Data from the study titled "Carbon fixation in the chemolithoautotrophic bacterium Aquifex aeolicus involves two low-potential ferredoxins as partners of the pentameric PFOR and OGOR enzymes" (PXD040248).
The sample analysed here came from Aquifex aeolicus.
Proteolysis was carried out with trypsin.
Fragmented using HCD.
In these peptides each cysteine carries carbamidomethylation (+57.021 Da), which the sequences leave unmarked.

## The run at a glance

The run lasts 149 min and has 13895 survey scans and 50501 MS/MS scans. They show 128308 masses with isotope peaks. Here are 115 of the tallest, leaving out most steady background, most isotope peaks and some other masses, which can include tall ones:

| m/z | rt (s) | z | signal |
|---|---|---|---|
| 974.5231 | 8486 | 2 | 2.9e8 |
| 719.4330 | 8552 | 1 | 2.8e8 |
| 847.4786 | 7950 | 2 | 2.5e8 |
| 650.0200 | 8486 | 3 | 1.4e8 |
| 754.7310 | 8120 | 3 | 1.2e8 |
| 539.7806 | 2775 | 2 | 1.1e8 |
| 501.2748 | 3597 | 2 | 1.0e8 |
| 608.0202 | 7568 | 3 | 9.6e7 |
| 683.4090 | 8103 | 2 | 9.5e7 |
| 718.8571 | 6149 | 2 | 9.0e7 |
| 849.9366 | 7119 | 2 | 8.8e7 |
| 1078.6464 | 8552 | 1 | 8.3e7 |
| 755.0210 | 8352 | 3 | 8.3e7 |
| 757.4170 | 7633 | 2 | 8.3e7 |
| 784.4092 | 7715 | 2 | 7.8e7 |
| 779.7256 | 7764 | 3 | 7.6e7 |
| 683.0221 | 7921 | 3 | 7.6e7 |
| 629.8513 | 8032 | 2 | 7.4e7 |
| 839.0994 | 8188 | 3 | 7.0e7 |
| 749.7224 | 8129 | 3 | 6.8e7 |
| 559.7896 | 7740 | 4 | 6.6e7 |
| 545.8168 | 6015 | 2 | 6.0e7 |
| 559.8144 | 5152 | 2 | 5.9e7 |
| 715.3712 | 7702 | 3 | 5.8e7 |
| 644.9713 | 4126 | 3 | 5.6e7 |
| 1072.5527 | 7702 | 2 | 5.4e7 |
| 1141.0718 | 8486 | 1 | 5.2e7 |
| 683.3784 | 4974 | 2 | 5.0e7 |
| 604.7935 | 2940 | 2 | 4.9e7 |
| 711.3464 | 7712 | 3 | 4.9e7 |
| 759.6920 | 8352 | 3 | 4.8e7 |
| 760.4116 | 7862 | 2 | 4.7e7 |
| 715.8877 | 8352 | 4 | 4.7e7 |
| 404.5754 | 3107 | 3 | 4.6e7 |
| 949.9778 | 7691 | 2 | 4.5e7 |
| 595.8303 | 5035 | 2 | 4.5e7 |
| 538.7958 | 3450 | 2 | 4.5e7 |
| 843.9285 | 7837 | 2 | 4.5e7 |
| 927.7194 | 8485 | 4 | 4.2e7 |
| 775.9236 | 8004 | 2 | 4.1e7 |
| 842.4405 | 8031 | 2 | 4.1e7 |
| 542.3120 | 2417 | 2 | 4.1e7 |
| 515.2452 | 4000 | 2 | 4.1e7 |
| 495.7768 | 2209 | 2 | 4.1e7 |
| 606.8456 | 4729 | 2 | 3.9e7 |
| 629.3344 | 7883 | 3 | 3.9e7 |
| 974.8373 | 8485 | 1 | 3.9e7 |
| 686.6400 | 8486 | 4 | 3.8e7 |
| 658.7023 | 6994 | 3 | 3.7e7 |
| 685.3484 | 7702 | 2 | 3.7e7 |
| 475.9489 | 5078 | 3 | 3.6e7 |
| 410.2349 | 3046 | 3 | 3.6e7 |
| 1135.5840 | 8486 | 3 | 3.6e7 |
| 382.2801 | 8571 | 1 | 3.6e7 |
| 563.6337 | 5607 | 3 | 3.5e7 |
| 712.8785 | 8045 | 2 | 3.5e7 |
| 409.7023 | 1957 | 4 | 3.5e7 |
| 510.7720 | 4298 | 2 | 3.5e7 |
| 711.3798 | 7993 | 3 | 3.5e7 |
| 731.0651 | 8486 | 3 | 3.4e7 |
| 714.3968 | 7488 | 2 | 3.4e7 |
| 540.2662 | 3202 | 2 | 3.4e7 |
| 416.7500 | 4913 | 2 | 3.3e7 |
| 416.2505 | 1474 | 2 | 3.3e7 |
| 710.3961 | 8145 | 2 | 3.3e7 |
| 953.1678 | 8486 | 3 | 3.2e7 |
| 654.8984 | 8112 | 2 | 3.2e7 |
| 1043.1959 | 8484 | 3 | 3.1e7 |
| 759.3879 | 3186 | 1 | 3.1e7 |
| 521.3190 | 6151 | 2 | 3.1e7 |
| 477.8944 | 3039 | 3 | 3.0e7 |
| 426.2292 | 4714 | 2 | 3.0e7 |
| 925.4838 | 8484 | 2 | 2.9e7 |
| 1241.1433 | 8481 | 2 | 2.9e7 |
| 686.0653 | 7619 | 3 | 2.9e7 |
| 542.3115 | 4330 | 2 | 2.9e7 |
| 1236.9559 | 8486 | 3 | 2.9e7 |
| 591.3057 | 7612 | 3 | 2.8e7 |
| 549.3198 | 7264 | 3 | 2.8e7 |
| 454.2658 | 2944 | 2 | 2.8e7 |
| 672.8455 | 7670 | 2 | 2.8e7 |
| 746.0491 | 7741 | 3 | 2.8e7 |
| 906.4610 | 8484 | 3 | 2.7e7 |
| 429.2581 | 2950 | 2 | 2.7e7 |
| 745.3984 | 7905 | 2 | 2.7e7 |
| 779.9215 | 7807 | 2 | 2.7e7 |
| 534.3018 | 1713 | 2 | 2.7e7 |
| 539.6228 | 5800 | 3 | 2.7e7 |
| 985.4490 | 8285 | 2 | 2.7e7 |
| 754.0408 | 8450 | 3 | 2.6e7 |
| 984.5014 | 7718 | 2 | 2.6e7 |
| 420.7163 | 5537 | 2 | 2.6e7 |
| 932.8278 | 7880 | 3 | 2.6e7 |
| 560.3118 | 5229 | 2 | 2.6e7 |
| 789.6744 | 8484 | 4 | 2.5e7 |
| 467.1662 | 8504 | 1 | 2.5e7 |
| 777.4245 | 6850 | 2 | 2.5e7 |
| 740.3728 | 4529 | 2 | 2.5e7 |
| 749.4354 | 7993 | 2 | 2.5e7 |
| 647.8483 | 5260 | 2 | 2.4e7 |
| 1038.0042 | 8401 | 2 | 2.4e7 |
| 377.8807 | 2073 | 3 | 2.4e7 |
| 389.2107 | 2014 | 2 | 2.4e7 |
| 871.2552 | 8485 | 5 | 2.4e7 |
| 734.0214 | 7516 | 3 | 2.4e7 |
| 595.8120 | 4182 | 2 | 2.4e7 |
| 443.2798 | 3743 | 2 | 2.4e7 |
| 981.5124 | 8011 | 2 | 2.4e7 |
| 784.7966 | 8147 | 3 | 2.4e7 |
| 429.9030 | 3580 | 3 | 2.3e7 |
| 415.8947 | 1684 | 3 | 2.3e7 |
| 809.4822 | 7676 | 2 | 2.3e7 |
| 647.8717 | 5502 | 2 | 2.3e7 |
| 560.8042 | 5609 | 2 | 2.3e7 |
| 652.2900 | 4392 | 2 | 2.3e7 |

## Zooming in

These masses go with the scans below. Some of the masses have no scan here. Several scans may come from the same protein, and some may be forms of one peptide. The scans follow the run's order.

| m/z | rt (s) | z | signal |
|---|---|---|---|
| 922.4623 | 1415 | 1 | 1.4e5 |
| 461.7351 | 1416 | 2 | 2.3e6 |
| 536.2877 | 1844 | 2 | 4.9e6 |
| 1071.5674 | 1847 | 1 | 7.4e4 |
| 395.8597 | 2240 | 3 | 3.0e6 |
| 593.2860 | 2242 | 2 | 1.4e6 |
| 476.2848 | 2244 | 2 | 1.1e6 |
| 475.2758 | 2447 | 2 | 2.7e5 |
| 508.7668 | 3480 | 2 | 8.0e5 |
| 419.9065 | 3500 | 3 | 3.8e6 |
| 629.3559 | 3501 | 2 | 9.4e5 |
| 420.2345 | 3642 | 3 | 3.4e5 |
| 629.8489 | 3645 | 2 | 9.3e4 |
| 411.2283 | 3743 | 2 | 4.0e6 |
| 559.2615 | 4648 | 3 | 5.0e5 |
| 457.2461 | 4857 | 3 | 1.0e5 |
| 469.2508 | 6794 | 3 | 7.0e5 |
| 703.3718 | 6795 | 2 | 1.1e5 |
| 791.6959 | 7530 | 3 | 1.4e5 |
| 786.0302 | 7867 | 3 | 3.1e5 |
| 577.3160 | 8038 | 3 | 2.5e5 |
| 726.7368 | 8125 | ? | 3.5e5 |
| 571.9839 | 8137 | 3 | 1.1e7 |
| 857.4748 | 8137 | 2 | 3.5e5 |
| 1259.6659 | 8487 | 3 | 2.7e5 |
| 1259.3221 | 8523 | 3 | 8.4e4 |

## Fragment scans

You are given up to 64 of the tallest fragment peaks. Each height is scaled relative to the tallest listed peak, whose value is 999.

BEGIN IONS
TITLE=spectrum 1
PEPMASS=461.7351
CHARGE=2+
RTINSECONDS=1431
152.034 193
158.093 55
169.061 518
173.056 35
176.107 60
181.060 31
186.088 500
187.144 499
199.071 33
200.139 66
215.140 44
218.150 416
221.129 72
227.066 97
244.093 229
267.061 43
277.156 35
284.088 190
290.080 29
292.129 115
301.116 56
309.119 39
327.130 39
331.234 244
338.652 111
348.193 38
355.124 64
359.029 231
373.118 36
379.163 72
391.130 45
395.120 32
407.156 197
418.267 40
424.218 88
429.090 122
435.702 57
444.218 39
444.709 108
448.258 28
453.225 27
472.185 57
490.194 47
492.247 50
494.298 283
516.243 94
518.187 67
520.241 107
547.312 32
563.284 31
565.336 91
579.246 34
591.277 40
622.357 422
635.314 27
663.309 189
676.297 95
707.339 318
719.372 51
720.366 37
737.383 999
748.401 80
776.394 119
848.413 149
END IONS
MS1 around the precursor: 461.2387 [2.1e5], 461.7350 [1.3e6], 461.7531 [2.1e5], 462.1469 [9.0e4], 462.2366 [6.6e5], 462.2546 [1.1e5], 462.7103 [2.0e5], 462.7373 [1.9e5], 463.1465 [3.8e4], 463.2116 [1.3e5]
Peak assignments:
218.15 y2
331.23 y3
494.30 y4
565.34 y5
622.36 y6
737.38 y7
186.09 b2
301.12 b3
200.14 y2-18
719.37 y7-18
848.41 y8-17
424.22 y8-18^2
169.06 b2-17
284.09 b3-17
158.09 a2
453.23 parent-17^2
173.06 int. DG
244.09 int. QD
277.16 int. YL
292.13 int. GAY
348.19 int. AYL
407.16 int. DGAY
Call: GQDGAYLAK
Match probability: 99%
Next best: -

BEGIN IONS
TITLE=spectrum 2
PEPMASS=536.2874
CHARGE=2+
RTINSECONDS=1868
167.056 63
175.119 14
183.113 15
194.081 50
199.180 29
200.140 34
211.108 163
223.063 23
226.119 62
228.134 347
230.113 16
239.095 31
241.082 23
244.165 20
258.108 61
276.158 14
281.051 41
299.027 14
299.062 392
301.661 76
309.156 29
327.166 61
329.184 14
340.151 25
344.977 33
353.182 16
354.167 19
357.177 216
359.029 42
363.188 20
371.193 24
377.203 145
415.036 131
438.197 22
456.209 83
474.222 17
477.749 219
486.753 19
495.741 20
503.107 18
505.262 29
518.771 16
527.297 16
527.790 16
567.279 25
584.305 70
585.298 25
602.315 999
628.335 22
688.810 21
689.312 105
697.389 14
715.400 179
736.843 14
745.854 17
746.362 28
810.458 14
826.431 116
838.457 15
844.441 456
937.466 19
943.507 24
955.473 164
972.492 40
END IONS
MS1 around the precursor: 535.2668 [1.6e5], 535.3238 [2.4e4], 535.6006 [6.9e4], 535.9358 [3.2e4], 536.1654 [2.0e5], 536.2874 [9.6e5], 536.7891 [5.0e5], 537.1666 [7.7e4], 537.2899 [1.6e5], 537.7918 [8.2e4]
Peak assignments:
276.16 y2
377.20 y3
505.26 y4
602.32 y5
301.66 y5^2
715.40 y6
844.44 y7
972.49 y8
486.75 y8^2
228.13 b2
357.18 b3
584.31 y5-18
697.39 y6-18
826.43 y7-18
955.47 y8-17
477.75 y8-18^2
211.11 b2-17
340.15 b3-17
200.14 a2
329.18 a3
226.12 int. PQ
230.11 int. QT
258.11 int. QE
309.16 int. PQT-18
327.17 int. PQT
353.18 int. QEI-18
371.19 int. QEI
456.21 int. PQTE
Call: VQEIPQTEK
Match probability: 99%
Next best: -

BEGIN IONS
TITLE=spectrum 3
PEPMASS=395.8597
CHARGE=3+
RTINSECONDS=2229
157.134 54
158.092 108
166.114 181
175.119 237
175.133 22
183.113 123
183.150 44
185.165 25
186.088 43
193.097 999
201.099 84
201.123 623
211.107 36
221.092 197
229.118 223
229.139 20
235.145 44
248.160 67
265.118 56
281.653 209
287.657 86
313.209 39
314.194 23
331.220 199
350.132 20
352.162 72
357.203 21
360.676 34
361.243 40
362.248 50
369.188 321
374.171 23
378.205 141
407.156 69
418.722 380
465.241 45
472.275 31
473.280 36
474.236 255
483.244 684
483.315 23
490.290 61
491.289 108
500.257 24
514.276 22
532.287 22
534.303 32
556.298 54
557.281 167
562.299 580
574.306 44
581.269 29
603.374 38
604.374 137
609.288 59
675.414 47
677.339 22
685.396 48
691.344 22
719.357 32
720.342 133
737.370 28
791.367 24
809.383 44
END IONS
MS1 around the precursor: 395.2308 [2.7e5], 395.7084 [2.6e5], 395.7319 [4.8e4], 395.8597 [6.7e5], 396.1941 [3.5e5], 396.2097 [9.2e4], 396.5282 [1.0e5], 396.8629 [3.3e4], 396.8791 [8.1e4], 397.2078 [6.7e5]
Peak assignments:
175.12 y1
331.22 y2
166.11 y2^2
574.31 y5
287.66 y5^2
737.37 y6
369.19 y6^2
418.72 y7^2
483.24 y8^2
221.09 b2
350.13 b3
158.09 y1-17
313.21 y2-18
314.19 y2-17
500.26 y4-17
556.30 y5-18
557.28 y5-17
719.36 y6-18
720.34 y6-17
360.68 y6-17^2
474.24 y8-18^2
193.10 a2
201.12 int. EV-28
211.11 int. EV-18
229.12 int. EV
407.16 int. YGAD
Call: GYEVYGADRR
Match probability: 99%
Next best: -

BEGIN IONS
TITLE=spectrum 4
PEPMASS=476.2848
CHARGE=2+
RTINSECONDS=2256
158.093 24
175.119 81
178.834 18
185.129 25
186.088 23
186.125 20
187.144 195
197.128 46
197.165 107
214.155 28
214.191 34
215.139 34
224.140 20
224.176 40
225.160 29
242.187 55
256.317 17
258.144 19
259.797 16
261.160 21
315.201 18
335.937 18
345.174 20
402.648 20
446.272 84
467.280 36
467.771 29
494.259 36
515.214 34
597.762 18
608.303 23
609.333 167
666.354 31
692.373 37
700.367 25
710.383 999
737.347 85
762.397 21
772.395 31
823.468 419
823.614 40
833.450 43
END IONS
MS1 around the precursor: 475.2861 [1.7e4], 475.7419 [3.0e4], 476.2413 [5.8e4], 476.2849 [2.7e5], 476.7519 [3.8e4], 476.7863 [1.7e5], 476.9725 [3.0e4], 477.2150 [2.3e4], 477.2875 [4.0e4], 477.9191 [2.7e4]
Peak assignments:
175.12 y1
446.27 y4
609.33 y5
710.38 y6
823.47 y7
242.19 b2
158.09 y1-17
692.37 y6-18
224.18 b2-18
225.16 b2-17
214.19 a2
467.28 parent-18^2
467.77 parent-17^2
185.13 int. LA
187.14 int. IT-28
197.13 int. IT-18
215.14 int. IT
Call: KITYSLAR
Match probability: 99%
Next best: -

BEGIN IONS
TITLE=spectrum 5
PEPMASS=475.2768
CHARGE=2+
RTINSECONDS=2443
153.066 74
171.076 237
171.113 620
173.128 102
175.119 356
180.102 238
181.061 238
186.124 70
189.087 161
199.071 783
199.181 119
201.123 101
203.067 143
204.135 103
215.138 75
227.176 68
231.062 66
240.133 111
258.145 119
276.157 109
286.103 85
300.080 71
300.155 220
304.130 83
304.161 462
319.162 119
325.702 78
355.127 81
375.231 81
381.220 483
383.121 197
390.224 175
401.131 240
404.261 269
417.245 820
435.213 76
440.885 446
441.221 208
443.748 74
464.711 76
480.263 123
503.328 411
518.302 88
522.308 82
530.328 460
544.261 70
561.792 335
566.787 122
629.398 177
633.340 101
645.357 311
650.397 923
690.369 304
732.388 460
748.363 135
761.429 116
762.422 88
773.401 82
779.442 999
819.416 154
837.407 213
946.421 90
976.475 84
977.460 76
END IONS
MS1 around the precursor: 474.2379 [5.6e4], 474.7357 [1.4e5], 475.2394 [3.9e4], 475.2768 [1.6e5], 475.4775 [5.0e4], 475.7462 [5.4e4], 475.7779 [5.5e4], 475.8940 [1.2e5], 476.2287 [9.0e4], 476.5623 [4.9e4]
Peak assignments:
404.26 y3
503.33 y4
650.40 y5
325.70 y5^2
779.44 y6
390.22 y6^2
171.11 b2
300.16 b3
761.43 y6-18
381.22 y6-18^2
Call: GIEFVTRK
Match probability: 90%
Next best: -

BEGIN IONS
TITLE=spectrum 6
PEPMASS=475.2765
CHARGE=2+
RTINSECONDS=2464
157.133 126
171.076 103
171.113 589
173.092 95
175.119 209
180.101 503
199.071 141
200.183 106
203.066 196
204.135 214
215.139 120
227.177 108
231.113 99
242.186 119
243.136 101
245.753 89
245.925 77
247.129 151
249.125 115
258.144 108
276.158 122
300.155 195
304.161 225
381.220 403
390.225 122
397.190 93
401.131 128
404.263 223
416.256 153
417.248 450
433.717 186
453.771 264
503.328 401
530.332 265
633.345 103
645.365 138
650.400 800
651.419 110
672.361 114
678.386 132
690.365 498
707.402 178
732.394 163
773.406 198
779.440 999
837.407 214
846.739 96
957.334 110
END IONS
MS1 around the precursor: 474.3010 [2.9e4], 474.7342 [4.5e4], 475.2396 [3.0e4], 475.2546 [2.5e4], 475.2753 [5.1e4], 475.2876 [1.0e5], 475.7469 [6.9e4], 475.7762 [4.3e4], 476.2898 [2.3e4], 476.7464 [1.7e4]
The same precursor as scan 5 and at about the same time. The peaks in common include that scan's b2, b3, y3, y4, y5, y6 and y6^2.
Peak assignments:
404.26 y3
503.33 y4
650.40 y5
779.44 y6
390.23 y6^2
171.11 b2
300.16 b3
381.22 y6-18^2
Call: GIEFVTRK
Match probability: 95%
Next best: -

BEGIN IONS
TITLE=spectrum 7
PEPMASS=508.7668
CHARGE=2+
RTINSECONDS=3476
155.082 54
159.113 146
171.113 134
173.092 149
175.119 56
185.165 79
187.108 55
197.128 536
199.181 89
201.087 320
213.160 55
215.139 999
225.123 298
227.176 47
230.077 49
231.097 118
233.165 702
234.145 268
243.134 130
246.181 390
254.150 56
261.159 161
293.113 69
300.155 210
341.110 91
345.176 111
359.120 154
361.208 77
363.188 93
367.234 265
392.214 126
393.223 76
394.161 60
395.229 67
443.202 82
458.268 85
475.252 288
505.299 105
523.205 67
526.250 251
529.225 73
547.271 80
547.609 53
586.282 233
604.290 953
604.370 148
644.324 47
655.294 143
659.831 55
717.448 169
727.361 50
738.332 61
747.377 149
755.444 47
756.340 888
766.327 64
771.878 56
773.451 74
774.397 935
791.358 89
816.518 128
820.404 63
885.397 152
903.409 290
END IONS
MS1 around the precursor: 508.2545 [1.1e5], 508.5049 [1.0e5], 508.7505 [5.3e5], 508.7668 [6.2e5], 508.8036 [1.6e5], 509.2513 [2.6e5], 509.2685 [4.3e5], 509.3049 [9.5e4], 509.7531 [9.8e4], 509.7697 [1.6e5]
Peak assignments:
246.18 y2
361.21 y3
475.25 y4
604.29 y5
774.40 y7
243.13 b2
300.16 b3
586.28 y5-18
225.12 b2-18
395.23 b4-18
215.14 a2
341.11 int. END-18
359.12 int. END
Call: ELGIENDVK
Match probability: 99%
Next best: -
Looks chimeric with: LFTEYESK, charge 2, m/z 508.75; its peaks: y2 234.15, b2 261.16, y3 363.19, y4 526.25, y5 655.29, y6 756.34, y7 903.41

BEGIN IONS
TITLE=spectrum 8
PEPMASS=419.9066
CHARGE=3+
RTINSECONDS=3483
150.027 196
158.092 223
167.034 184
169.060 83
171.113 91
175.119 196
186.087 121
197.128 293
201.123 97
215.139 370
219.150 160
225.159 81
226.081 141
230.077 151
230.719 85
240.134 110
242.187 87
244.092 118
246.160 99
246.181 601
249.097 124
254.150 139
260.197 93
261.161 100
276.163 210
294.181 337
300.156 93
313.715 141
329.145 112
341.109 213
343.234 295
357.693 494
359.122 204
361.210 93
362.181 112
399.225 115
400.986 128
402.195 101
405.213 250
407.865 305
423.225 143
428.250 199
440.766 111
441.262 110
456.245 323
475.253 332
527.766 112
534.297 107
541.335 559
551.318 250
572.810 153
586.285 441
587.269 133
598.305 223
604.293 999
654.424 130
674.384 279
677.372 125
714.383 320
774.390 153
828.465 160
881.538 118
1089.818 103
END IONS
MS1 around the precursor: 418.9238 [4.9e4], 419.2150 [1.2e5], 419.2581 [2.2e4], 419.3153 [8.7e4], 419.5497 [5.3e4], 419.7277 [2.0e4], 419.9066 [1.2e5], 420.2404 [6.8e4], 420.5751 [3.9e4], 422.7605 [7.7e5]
Against scan 7, this peptide measures about 241.18 Da heavier. Shared peaks include scan 7's y2, y3, y4, y5 and y7. Shifted by that mass: scan 7's b3 to 541.34 (b5 here).
Peak assignments:
246.18 y2
361.21 y3
475.25 y4
604.29 y5
774.39 y7
572.81 y10^2
242.19 b2
541.34 b5
654.42 b6
586.29 y5-18
587.27 y5-17
225.16 b2-17
343.23 a3
300.16 int. ELG
329.15 int. NDV
341.11 int. END-18
359.12 int. END
428.25 int. KELG
Call: LKELGIENDVK
Match probability: 99%
Next best: -

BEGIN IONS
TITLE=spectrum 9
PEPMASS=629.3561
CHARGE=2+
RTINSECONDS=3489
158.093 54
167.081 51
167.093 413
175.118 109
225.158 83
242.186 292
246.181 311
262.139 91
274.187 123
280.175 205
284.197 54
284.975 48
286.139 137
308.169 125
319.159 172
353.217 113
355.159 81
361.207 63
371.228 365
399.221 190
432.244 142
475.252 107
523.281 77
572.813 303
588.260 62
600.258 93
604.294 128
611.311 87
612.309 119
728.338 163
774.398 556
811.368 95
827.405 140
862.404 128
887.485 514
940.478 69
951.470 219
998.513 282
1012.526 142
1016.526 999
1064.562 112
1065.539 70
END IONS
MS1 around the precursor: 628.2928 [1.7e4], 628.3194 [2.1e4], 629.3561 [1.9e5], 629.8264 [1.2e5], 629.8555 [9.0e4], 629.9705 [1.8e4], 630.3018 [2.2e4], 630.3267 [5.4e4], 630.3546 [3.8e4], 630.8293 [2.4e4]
The same neutral mass as scan 8, in a different charge state and at about the same time. The peaks in common include that scan's b2, y2, y3, y4, y5, y7 and y10^2.
Peak assignments:
246.18 y2
361.21 y3
475.25 y4
604.29 y5
774.40 y7
887.49 y8
1016.53 y9
572.81 y10^2
242.19 b2
371.23 b3
1012.53 b9
998.51 y9-18
225.16 b2-17
353.22 b3-18
284.20 int. LGI
Call: LKELGIENDVK
Match probability: 99%
Next best: -

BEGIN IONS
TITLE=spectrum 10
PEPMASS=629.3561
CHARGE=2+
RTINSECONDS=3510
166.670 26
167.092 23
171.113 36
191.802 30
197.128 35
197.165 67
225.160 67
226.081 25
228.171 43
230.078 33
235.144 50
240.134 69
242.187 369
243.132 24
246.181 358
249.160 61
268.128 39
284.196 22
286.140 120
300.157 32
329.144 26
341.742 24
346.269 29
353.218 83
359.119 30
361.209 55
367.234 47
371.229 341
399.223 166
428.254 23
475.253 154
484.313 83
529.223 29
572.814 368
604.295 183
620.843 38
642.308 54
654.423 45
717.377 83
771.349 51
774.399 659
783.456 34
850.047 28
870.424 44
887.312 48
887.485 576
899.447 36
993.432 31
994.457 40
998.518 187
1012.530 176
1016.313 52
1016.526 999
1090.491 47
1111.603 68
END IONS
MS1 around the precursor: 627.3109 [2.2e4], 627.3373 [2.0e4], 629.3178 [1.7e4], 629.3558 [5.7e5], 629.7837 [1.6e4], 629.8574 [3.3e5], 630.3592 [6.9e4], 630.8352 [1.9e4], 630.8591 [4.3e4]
The same precursor as scan 9 and at about the same time. Shared peaks include that scan's y2, y3, y4, y5, y7, y8, y9 and y10^2.
Peak assignments:
246.18 y2
361.21 y3
475.25 y4
604.30 y5
717.38 y6
774.40 y7
887.49 y8
1016.53 y9
572.81 y10^2
242.19 b2
371.23 b3
484.31 b4
654.42 b6
783.46 b7
1012.53 b9
1111.60 b10
228.17 y2-18
998.52 y9-18
225.16 b2-17
353.22 b3-18
620.84 parent-17^2
171.11 int. LG
230.08 int. ND
243.13 int. EL
284.20 int. LGI
300.16 int. ELG
329.14 int. NDV
359.12 int. END
Call: LKELGIENDVK
Match probability: 99%
Next best: -

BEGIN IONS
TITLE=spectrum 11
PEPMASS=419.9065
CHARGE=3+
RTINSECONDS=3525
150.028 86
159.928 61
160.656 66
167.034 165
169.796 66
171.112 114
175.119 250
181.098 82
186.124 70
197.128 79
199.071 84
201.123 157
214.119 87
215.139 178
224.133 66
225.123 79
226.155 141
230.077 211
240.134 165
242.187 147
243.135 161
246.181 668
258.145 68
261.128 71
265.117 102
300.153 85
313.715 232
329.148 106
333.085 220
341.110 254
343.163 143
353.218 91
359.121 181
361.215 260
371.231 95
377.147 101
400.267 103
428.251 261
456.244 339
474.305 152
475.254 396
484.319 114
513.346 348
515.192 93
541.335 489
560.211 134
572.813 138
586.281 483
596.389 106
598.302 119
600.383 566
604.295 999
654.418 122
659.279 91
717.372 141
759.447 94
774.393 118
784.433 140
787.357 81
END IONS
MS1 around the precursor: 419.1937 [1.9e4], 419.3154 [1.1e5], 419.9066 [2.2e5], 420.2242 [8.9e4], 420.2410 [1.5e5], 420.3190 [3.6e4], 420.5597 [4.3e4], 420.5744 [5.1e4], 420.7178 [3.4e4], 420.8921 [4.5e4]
Same neutral mass as scan 9, at another charge. Recurring here: scan 9's b2, b3, y2, y3, y4, y5, y7 and y10^2.
Peak assignments:
246.18 y2
361.22 y3
475.25 y4
604.30 y5
717.37 y6
774.39 y7
572.81 y10^2
242.19 b2
371.23 b3
484.32 b4
541.34 b5
654.42 b6
586.28 y5-18
353.22 b3-18
329.15 int. NDV
341.11 int. END-18
359.12 int. END
428.25 int. KELG
Call: LKELGIENDVK
Match probability: 99%
Next best: -

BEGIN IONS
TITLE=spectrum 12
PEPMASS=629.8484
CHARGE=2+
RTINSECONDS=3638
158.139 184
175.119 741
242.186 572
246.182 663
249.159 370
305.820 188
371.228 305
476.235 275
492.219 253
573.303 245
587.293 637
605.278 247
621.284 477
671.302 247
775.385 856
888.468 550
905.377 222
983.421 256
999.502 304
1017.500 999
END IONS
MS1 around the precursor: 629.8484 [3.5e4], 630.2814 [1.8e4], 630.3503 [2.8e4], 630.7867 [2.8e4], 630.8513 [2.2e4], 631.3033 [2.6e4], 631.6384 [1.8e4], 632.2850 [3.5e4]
Compared with scan 8, this peptide measures about 0.98 Da heavier. Recurring here: scan 8's b2 and y2. Shifted by that mass, divided by the ion's charge: scan 8's y4 to 476.24, y5 to 605.28, y7 to 775.39, y10^2 to 573.30.
Peak assignments:
246.18 y2
476.24 y4
605.28 y5
775.39 y7
888.47 y8
1017.50 y9
573.30 y10^2
242.19 b2
371.23 b3
999.50 y9-18
Call: LKELGIEN(+0.98)DVK
Match probability: 95%
Next best: -

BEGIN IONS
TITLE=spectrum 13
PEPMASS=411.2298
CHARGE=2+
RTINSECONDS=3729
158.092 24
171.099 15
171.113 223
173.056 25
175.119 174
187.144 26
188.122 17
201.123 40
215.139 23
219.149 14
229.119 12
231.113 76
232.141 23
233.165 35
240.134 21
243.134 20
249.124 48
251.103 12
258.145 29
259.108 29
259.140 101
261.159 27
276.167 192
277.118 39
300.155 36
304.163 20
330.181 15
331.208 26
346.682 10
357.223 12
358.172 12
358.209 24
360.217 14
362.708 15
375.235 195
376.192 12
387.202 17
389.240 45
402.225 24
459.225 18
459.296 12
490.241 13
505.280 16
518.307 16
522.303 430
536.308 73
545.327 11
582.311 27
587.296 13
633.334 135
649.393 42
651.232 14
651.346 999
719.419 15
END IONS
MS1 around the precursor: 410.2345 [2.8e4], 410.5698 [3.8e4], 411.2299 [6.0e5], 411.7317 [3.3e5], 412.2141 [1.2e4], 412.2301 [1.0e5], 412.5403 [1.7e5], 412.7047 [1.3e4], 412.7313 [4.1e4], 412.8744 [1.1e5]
Against scan 6, this peptide measures about 128.09 Da lighter. Shared peaks include scan 6's b2 and b3. Moved by the same mass: that scan's y3 to 276.17 (y2 here), y4 to 375.24 (y3 here), y5 to 522.30 (y4 here), y6 to 651.35 (y5 here).
Peak assignments:
175.12 y1
276.17 y2
375.24 y3
522.30 y4
651.35 y5
171.11 b2
300.16 b3
158.09 y1-17
259.14 y2-17
357.22 y3-18
358.21 y3-17
505.28 y4-17
633.33 y5-18
402.23 parent-18^2
201.12 int. VT
215.14 int. IE-28
243.13 int. IE
249.12 int. EF-28
259.11 int. EF-18
277.12 int. EF
Call: GIEFVTR
Match probability: 99%
Next best: -

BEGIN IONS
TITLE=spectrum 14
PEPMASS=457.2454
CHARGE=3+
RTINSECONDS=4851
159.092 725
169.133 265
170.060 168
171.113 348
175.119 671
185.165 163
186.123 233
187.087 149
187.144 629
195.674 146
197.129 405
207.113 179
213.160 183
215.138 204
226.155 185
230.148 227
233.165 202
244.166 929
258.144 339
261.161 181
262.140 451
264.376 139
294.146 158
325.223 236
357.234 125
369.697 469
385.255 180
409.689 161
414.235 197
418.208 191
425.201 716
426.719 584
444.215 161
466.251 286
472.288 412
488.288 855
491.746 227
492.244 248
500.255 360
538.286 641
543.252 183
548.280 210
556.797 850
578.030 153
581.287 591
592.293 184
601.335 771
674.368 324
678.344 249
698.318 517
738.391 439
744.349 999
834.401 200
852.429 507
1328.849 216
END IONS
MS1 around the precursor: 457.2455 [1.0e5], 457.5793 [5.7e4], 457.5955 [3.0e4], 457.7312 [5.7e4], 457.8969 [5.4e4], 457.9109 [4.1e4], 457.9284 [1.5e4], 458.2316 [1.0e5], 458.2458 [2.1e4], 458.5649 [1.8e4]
Peak assignments:
175.12 y1
385.26 y3
472.29 y4
601.34 y5
738.39 y6
369.70 y6^2
852.43 y7
426.72 y7^2
500.26 y8^2
556.80 y9^2
258.14 b3
418.21 y7-17^2
491.75 y8-17^2
548.28 y9-17^2
230.15 a3
488.29 int. ILFN
492.24 y8-17^2 13C
Call: SGILFNHESPLR
Match probability: 99%
Next best: -

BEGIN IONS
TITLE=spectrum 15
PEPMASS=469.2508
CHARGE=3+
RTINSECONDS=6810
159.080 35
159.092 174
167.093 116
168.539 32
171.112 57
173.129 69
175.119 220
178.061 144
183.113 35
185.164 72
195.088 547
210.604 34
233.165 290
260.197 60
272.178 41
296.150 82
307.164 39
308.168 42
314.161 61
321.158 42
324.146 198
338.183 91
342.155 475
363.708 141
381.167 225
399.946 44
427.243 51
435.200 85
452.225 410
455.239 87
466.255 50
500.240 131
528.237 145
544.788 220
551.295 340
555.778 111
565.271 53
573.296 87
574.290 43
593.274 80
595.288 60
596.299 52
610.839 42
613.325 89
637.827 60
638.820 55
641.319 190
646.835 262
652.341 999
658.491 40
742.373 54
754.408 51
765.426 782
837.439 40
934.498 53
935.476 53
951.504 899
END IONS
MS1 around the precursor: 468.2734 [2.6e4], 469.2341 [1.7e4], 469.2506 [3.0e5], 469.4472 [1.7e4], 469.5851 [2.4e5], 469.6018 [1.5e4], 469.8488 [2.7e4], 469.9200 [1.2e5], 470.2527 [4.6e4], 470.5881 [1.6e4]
Peak assignments:
175.12 y1
338.18 y2
452.23 y3
551.30 y4
652.34 y5
765.43 y6
951.50 y7
544.79 y8^2
573.30 y9^2
646.84 y10^2
455.24 b4
641.32 b5
321.16 b5^2
754.41 b6
435.20 y3-17
637.83 y10-18^2
837.44 b7-18
233.17 a2
427.24 a4
613.33 a5
167.09 int. GH-28
195.09 int. GH
296.15 int. HW-28
324.15 int. HW
342.16 int. FGH
381.17 int. GHW
528.24 int. FGHW
159.09 imm W
Call: LFGHWITVNYR
Match probability: 99%
Next best: -

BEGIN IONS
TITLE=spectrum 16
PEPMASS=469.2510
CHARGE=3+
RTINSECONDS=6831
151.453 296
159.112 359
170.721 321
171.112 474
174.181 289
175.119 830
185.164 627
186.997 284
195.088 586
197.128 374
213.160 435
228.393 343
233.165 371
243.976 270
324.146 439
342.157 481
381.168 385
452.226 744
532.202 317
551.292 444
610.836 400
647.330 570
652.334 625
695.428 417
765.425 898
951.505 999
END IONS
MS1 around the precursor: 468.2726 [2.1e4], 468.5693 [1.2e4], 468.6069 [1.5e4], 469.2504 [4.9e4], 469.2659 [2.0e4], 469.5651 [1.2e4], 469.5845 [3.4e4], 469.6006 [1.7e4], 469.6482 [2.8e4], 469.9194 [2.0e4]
Same precursor as scan 15 and at about the same time. Recurring here: that scan's y1, y3, y4, y6 and y7.
Peak assignments:
175.12 y1
452.23 y3
551.29 y4
765.43 y6
951.51 y7
233.17 a2
342.16 int. FGH
381.17 int. GHW
Call: LFGHWITVNYR
Match probability: 99%
Next best: -

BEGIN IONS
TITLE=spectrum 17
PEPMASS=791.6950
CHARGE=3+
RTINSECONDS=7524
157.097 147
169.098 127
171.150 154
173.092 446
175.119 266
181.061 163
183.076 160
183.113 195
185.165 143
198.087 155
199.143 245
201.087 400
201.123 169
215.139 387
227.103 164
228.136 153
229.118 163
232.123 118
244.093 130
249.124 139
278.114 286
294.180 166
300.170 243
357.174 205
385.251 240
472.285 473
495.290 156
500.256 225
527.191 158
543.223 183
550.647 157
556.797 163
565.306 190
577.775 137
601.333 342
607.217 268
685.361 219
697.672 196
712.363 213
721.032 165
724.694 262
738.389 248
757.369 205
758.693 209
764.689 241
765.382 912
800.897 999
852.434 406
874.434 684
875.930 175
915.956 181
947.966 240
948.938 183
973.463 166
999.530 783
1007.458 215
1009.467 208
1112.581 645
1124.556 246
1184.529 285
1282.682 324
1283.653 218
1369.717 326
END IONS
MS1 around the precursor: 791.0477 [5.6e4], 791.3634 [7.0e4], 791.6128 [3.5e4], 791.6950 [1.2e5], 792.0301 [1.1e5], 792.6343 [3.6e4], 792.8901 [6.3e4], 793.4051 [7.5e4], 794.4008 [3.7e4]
Peak assignments:
175.12 y1
385.25 y3
472.29 y4
601.33 y5
738.39 y6
852.43 y7
500.26 y8^2
1112.58 y9
556.80 y9^2
1282.68 y11
1369.72 y12
685.36 y12^2
765.38 y13^2
800.90 y14^2
874.43 y15^2
947.97 y16^2
201.09 b2
228.14 y4-17^2
915.96 y16-64^2
183.08 b2-18
607.22 b5-18
173.09 a2
278.11 int. YN
Call: EAYNM(+15.99)FACSGILFNHESPLR with an M+1 precursor
Match probability: 80%
Next best: EAYN(+0.98)M(+15.99)FACSGILFNHESPLR [10%]
The extra dalton could be deamidation or an isotope peak.

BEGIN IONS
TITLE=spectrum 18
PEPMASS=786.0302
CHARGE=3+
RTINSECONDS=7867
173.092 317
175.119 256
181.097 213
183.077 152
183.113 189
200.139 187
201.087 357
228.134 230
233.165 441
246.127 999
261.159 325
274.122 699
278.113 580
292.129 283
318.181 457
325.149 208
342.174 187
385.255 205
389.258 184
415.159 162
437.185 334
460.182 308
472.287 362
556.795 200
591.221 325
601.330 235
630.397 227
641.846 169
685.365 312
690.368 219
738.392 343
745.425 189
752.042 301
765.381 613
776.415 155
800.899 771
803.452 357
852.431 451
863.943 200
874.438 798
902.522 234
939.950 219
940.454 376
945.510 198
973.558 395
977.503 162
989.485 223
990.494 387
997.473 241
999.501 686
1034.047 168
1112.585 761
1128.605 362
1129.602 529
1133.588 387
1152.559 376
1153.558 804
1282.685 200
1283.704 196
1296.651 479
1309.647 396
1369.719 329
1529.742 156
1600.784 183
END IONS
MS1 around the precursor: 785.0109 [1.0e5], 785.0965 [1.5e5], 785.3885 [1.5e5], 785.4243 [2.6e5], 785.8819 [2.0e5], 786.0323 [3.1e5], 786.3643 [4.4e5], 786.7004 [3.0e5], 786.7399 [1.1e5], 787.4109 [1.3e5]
Against scan 14, the neutral mass is about 986.35 Da heavier. Recurring here: that scan's y1, y3, y4, y5, y6, y7 and y9^2.
Peak assignments:
175.12 y1
385.26 y3
472.29 y4
601.33 y5
738.39 y6
852.43 y7
999.50 y8
1112.59 y9
556.80 y9^2
1282.69 y11
641.85 y11^2
1369.72 y12
685.37 y12^2
1529.74 y13
765.38 y13^2
1600.78 y14
800.90 y14^2
874.44 y15^2
939.95 y16^2
201.09 b2
228.13 y4-17^2
183.08 b2-18
460.18 b4-18
591.22 b5-18
173.09 a2
233.17 int. LF-28
261.16 int. LF
278.11 int. YN
940.45 y16^2 13C
Call: EAYNMFACSGILFNHESPLR
Match probability: 99%
Next best: -

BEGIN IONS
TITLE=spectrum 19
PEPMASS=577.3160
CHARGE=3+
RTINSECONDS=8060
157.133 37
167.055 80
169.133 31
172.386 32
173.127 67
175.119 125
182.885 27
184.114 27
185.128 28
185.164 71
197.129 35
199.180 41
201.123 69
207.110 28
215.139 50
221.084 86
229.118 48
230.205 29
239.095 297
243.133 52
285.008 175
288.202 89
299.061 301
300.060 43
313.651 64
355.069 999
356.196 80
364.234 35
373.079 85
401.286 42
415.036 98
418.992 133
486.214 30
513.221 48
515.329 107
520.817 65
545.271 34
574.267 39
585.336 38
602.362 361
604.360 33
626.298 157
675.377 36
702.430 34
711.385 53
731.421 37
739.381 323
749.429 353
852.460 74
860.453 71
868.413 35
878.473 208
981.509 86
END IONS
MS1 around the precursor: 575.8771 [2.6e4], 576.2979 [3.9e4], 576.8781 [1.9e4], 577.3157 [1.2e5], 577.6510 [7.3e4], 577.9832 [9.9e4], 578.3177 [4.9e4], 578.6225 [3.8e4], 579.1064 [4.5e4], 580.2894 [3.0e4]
Peak assignments:
175.12 y1
288.20 y2
401.29 y3
515.33 y4
602.36 y5
749.43 y6
878.47 y7
364.23 b3
626.30 b5
313.65 b5^2
739.38 b6
852.46 b7
981.51 b8
585.34 y5-17
731.42 y6-18
860.45 y7-18
675.38 b6-64
199.18 a2
711.39 a6
Call: IIHM(+15.99)DLLEFSNIIR
Match probability: 99%
Next best: -

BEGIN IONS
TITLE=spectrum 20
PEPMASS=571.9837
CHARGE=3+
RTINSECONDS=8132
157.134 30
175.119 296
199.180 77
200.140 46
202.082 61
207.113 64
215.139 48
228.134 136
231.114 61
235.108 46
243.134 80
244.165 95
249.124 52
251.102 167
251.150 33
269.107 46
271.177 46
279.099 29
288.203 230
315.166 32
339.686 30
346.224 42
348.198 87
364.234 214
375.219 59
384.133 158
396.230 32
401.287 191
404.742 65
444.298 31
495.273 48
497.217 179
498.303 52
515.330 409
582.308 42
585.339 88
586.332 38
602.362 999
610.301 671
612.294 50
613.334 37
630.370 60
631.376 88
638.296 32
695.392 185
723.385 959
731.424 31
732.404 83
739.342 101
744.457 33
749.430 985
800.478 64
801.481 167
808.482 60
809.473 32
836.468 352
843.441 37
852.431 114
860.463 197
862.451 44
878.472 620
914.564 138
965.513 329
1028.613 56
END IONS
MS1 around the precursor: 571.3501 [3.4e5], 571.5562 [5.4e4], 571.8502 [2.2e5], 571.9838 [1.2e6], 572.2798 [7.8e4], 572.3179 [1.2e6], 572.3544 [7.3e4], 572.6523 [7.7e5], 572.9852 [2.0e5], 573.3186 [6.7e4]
Compared with scan 19, this peptide measures about 16.00 Da lighter. Recurring here: that scan's b3, y1, y2, y3, y4, y5, y6 and y7. Moved by the same mass: that scan's b5 to 610.30, b6 to 723.39, b7 to 836.47, b8 to 965.51.
Peak assignments:
175.12 y1
288.20 y2
401.29 y3
515.33 y4
602.36 y5
749.43 y6
375.22 y6^2
878.47 y7
364.23 b3
495.27 b4
610.30 b5
723.39 b6
836.47 b7
965.51 b8
271.18 y2-17
498.30 y4-17
585.34 y5-17
731.42 y6-18
732.40 y6-17
860.46 y7-18
346.22 b3-18
199.18 a2
582.31 a5
695.39 a6
200.14 int. NI-28
202.08 int. SN
207.11 int. FS-28
215.14 int. LE-28
228.13 int. NI
235.11 int. FS
243.13 int. LE
251.15 int. IH
269.11 int. HM
315.17 int. SNI
384.13 int. HMD
497.22 int. IHMD
Call: IIHMDLLEFSNIIR
Match probability: 99%
Next best: -

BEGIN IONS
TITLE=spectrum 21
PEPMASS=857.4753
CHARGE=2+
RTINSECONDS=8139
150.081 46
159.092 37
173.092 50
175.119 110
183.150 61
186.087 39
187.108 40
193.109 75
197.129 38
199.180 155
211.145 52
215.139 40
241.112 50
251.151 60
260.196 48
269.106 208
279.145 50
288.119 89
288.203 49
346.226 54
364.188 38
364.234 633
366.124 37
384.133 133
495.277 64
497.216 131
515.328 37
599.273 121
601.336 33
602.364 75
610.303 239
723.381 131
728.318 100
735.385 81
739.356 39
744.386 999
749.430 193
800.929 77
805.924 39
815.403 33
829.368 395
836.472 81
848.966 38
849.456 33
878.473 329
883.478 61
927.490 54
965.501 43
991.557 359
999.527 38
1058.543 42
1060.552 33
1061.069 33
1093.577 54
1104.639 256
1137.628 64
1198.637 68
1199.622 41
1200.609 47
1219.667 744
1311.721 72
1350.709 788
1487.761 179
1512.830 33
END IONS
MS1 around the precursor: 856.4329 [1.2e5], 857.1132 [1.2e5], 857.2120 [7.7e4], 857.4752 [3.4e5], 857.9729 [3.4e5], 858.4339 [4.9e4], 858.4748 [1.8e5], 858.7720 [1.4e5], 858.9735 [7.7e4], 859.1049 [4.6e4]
The same neutral mass as scan 20, at another charge and at about the same time. Recurring here: that scan's b7, b8, y1, y2, y4, y5, y6 and y7.
Peak assignments:
175.12 y1
288.20 y2
515.33 y4
602.36 y5
749.43 y6
878.47 y7
991.56 y8
1104.64 y9
1219.67 y10
1350.71 y11
1487.76 y12
744.39 y12^2
800.93 y13^2
364.23 b3
495.28 b4
610.30 b5
723.38 b6
836.47 b7
965.50 b8
1199.62 b10
601.34 y10-18^2
735.39 y12-18^2
346.23 b3-18
199.18 a2
848.97 parent-17^2
241.11 int. HM-28
251.15 int. IH
269.11 int. HM
384.13 int. HMD
497.22 int. IHMD
Call: IIHMDLLEFSNIIR
Match probability: 99%
Next best: -

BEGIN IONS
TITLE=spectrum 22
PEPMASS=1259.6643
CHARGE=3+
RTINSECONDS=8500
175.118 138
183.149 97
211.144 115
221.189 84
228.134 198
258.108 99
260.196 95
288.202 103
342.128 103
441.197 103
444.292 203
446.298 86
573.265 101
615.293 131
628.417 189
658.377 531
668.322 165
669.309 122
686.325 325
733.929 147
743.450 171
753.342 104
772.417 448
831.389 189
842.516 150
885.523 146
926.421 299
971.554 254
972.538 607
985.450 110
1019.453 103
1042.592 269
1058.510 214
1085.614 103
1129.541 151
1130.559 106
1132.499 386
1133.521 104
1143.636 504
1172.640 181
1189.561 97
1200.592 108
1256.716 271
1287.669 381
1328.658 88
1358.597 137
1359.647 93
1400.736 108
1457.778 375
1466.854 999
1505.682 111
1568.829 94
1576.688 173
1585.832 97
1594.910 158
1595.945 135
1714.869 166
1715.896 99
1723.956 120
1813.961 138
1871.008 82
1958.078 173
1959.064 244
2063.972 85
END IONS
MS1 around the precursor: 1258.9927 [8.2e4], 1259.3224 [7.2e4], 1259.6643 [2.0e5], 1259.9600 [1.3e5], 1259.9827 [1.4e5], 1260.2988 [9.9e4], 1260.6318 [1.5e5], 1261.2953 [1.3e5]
Peak assignments:
175.12 y1
288.20 y2
444.29 y4
628.42 y6
743.45 y7
842.52 y8
971.55 y9
1042.59 y10
1143.64 y11
1256.72 y12
1466.85 y14
733.93 y14^2
1594.91 y15
1723.96 y16
1871.01 y17
1958.08 y18
228.13 b2
668.32 b6
831.39 b7
1058.51 b9
1129.54 b10
1200.59 b11
1328.66 b12
183.15 int. PI-28
211.14 int. PI
258.11 int. EQ
342.13 int. PDE
441.20 int. PDEV
Call: VQPDEVYNLAAQSFVGVSFEQPILTAEVDAIGVLR with an M+2 precursor
Match probability: 99%
Next best: -

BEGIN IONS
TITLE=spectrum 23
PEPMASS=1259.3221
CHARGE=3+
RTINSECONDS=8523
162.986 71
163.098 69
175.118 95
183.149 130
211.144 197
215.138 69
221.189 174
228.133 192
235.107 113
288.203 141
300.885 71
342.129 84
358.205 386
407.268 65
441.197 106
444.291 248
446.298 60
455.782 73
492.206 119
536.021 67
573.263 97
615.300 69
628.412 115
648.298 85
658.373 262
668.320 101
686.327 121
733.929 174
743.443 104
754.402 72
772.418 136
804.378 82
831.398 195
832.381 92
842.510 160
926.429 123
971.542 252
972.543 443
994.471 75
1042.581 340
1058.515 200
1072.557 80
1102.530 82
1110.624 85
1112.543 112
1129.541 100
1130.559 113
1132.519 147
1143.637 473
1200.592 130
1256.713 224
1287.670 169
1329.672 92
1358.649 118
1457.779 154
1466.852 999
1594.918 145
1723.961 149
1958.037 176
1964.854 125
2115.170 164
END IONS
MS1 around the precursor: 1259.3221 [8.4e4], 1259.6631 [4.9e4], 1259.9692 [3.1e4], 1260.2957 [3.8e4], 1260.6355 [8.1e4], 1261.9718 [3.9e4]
Peak assignments:
175.12 y1
288.20 y2
444.29 y4
628.41 y6
743.44 y7
842.51 y8
971.54 y9
1042.58 y10
1143.64 y11
1256.71 y12
1466.85 y14
733.93 y14^2
1594.92 y15
1723.96 y16
1958.04 y18
228.13 b2
668.32 b6
831.40 b7
1058.52 b9
1129.54 b10
1200.59 b11
1112.54 b10-17
183.15 int. PI-28
211.14 int. PI
215.14 int. LT
235.11 int. SF
342.13 int. PDE
441.20 int. PDEV
492.21 int. SFEQ
972.54 y9 13C
Call: VQPDEVYNLAAQSFVGVSFEQPILTAEVDAIGVLR with an M+1 precursor
Match probability: 90%
Next best: VQPDEVYNLAAQ(+0.98)SFVGVSFEQPILTAEVDAIGVLR [10%]
The extra dalton could be deamidation or an isotope peak.

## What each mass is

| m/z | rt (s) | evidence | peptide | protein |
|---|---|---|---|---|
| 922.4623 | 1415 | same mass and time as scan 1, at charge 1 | GQDGAYLAK | rfbD |
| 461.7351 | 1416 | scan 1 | GQDGAYLAK | rfbD |
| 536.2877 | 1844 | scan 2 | VQEIPQTEK | rfbD |
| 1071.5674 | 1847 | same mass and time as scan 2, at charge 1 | VQEIPQTEK | rfbD |
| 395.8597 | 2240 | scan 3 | GYEVYGADRR | rfbD |
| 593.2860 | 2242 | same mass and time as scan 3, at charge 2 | GYEVYGADRR | rfbD |
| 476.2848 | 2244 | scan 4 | KITYSLAR | rfbD |
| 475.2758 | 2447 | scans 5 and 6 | GIEFVTRK | rfbD |
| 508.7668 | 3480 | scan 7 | ELGIENDVK | rfbD |
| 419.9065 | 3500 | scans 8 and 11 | LKELGIENDVK | rfbD |
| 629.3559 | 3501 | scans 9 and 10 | LKELGIENDVK | rfbD |
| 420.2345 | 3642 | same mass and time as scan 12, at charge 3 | LKELGIEN(+0.98)DVK | rfbD |
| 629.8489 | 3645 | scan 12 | LKELGIEN(+0.98)DVK | rfbD |
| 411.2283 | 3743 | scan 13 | GIEFVTR | rfbD |
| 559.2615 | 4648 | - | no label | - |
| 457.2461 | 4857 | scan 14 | SGILFNHESPLR | rfbD |
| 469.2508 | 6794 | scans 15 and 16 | LFGHWITVNYR | rfbD |
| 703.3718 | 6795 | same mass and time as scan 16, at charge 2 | LFGHWITVNYR | rfbD |
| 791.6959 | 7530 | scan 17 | EAYNM(+15.99)FACSGILFNHESPLR with an M+1 precursor (uncertain) | rfbD |
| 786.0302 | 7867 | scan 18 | EAYNMFACSGILFNHESPLR | rfbD |
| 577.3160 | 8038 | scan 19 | IIHM(+15.99)DLLEFSNIIR | rfbD |
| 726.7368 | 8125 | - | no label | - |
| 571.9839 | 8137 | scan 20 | IIHMDLLEFSNIIR | rfbD |
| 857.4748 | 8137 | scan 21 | IIHMDLLEFSNIIR | rfbD |
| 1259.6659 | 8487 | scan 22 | VQPDEVYNLAAQSFVGVSFEQPILTAEVDAIGVLR with an M+2 precursor | rfbD |
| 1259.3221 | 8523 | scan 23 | VQPDEVYNLAAQSFVGVSFEQPILTAEVDAIGVLR with an M+1 precursor | rfbD |

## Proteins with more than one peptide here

- Scans 1, 2, 3, 4, 5, 6, 7, 8, 9, 10, 11, 12, 13, 14, 15, 16, 17, 18, 19, 20, 21, 22 and 23: 13 peptides of GDP-mannose 4,6-dehydratase (rfbD, O67175). These scans cover residues 13-21, 27-36, 45-69, 74-108, 134-142 and 156-201 of its 345 residues.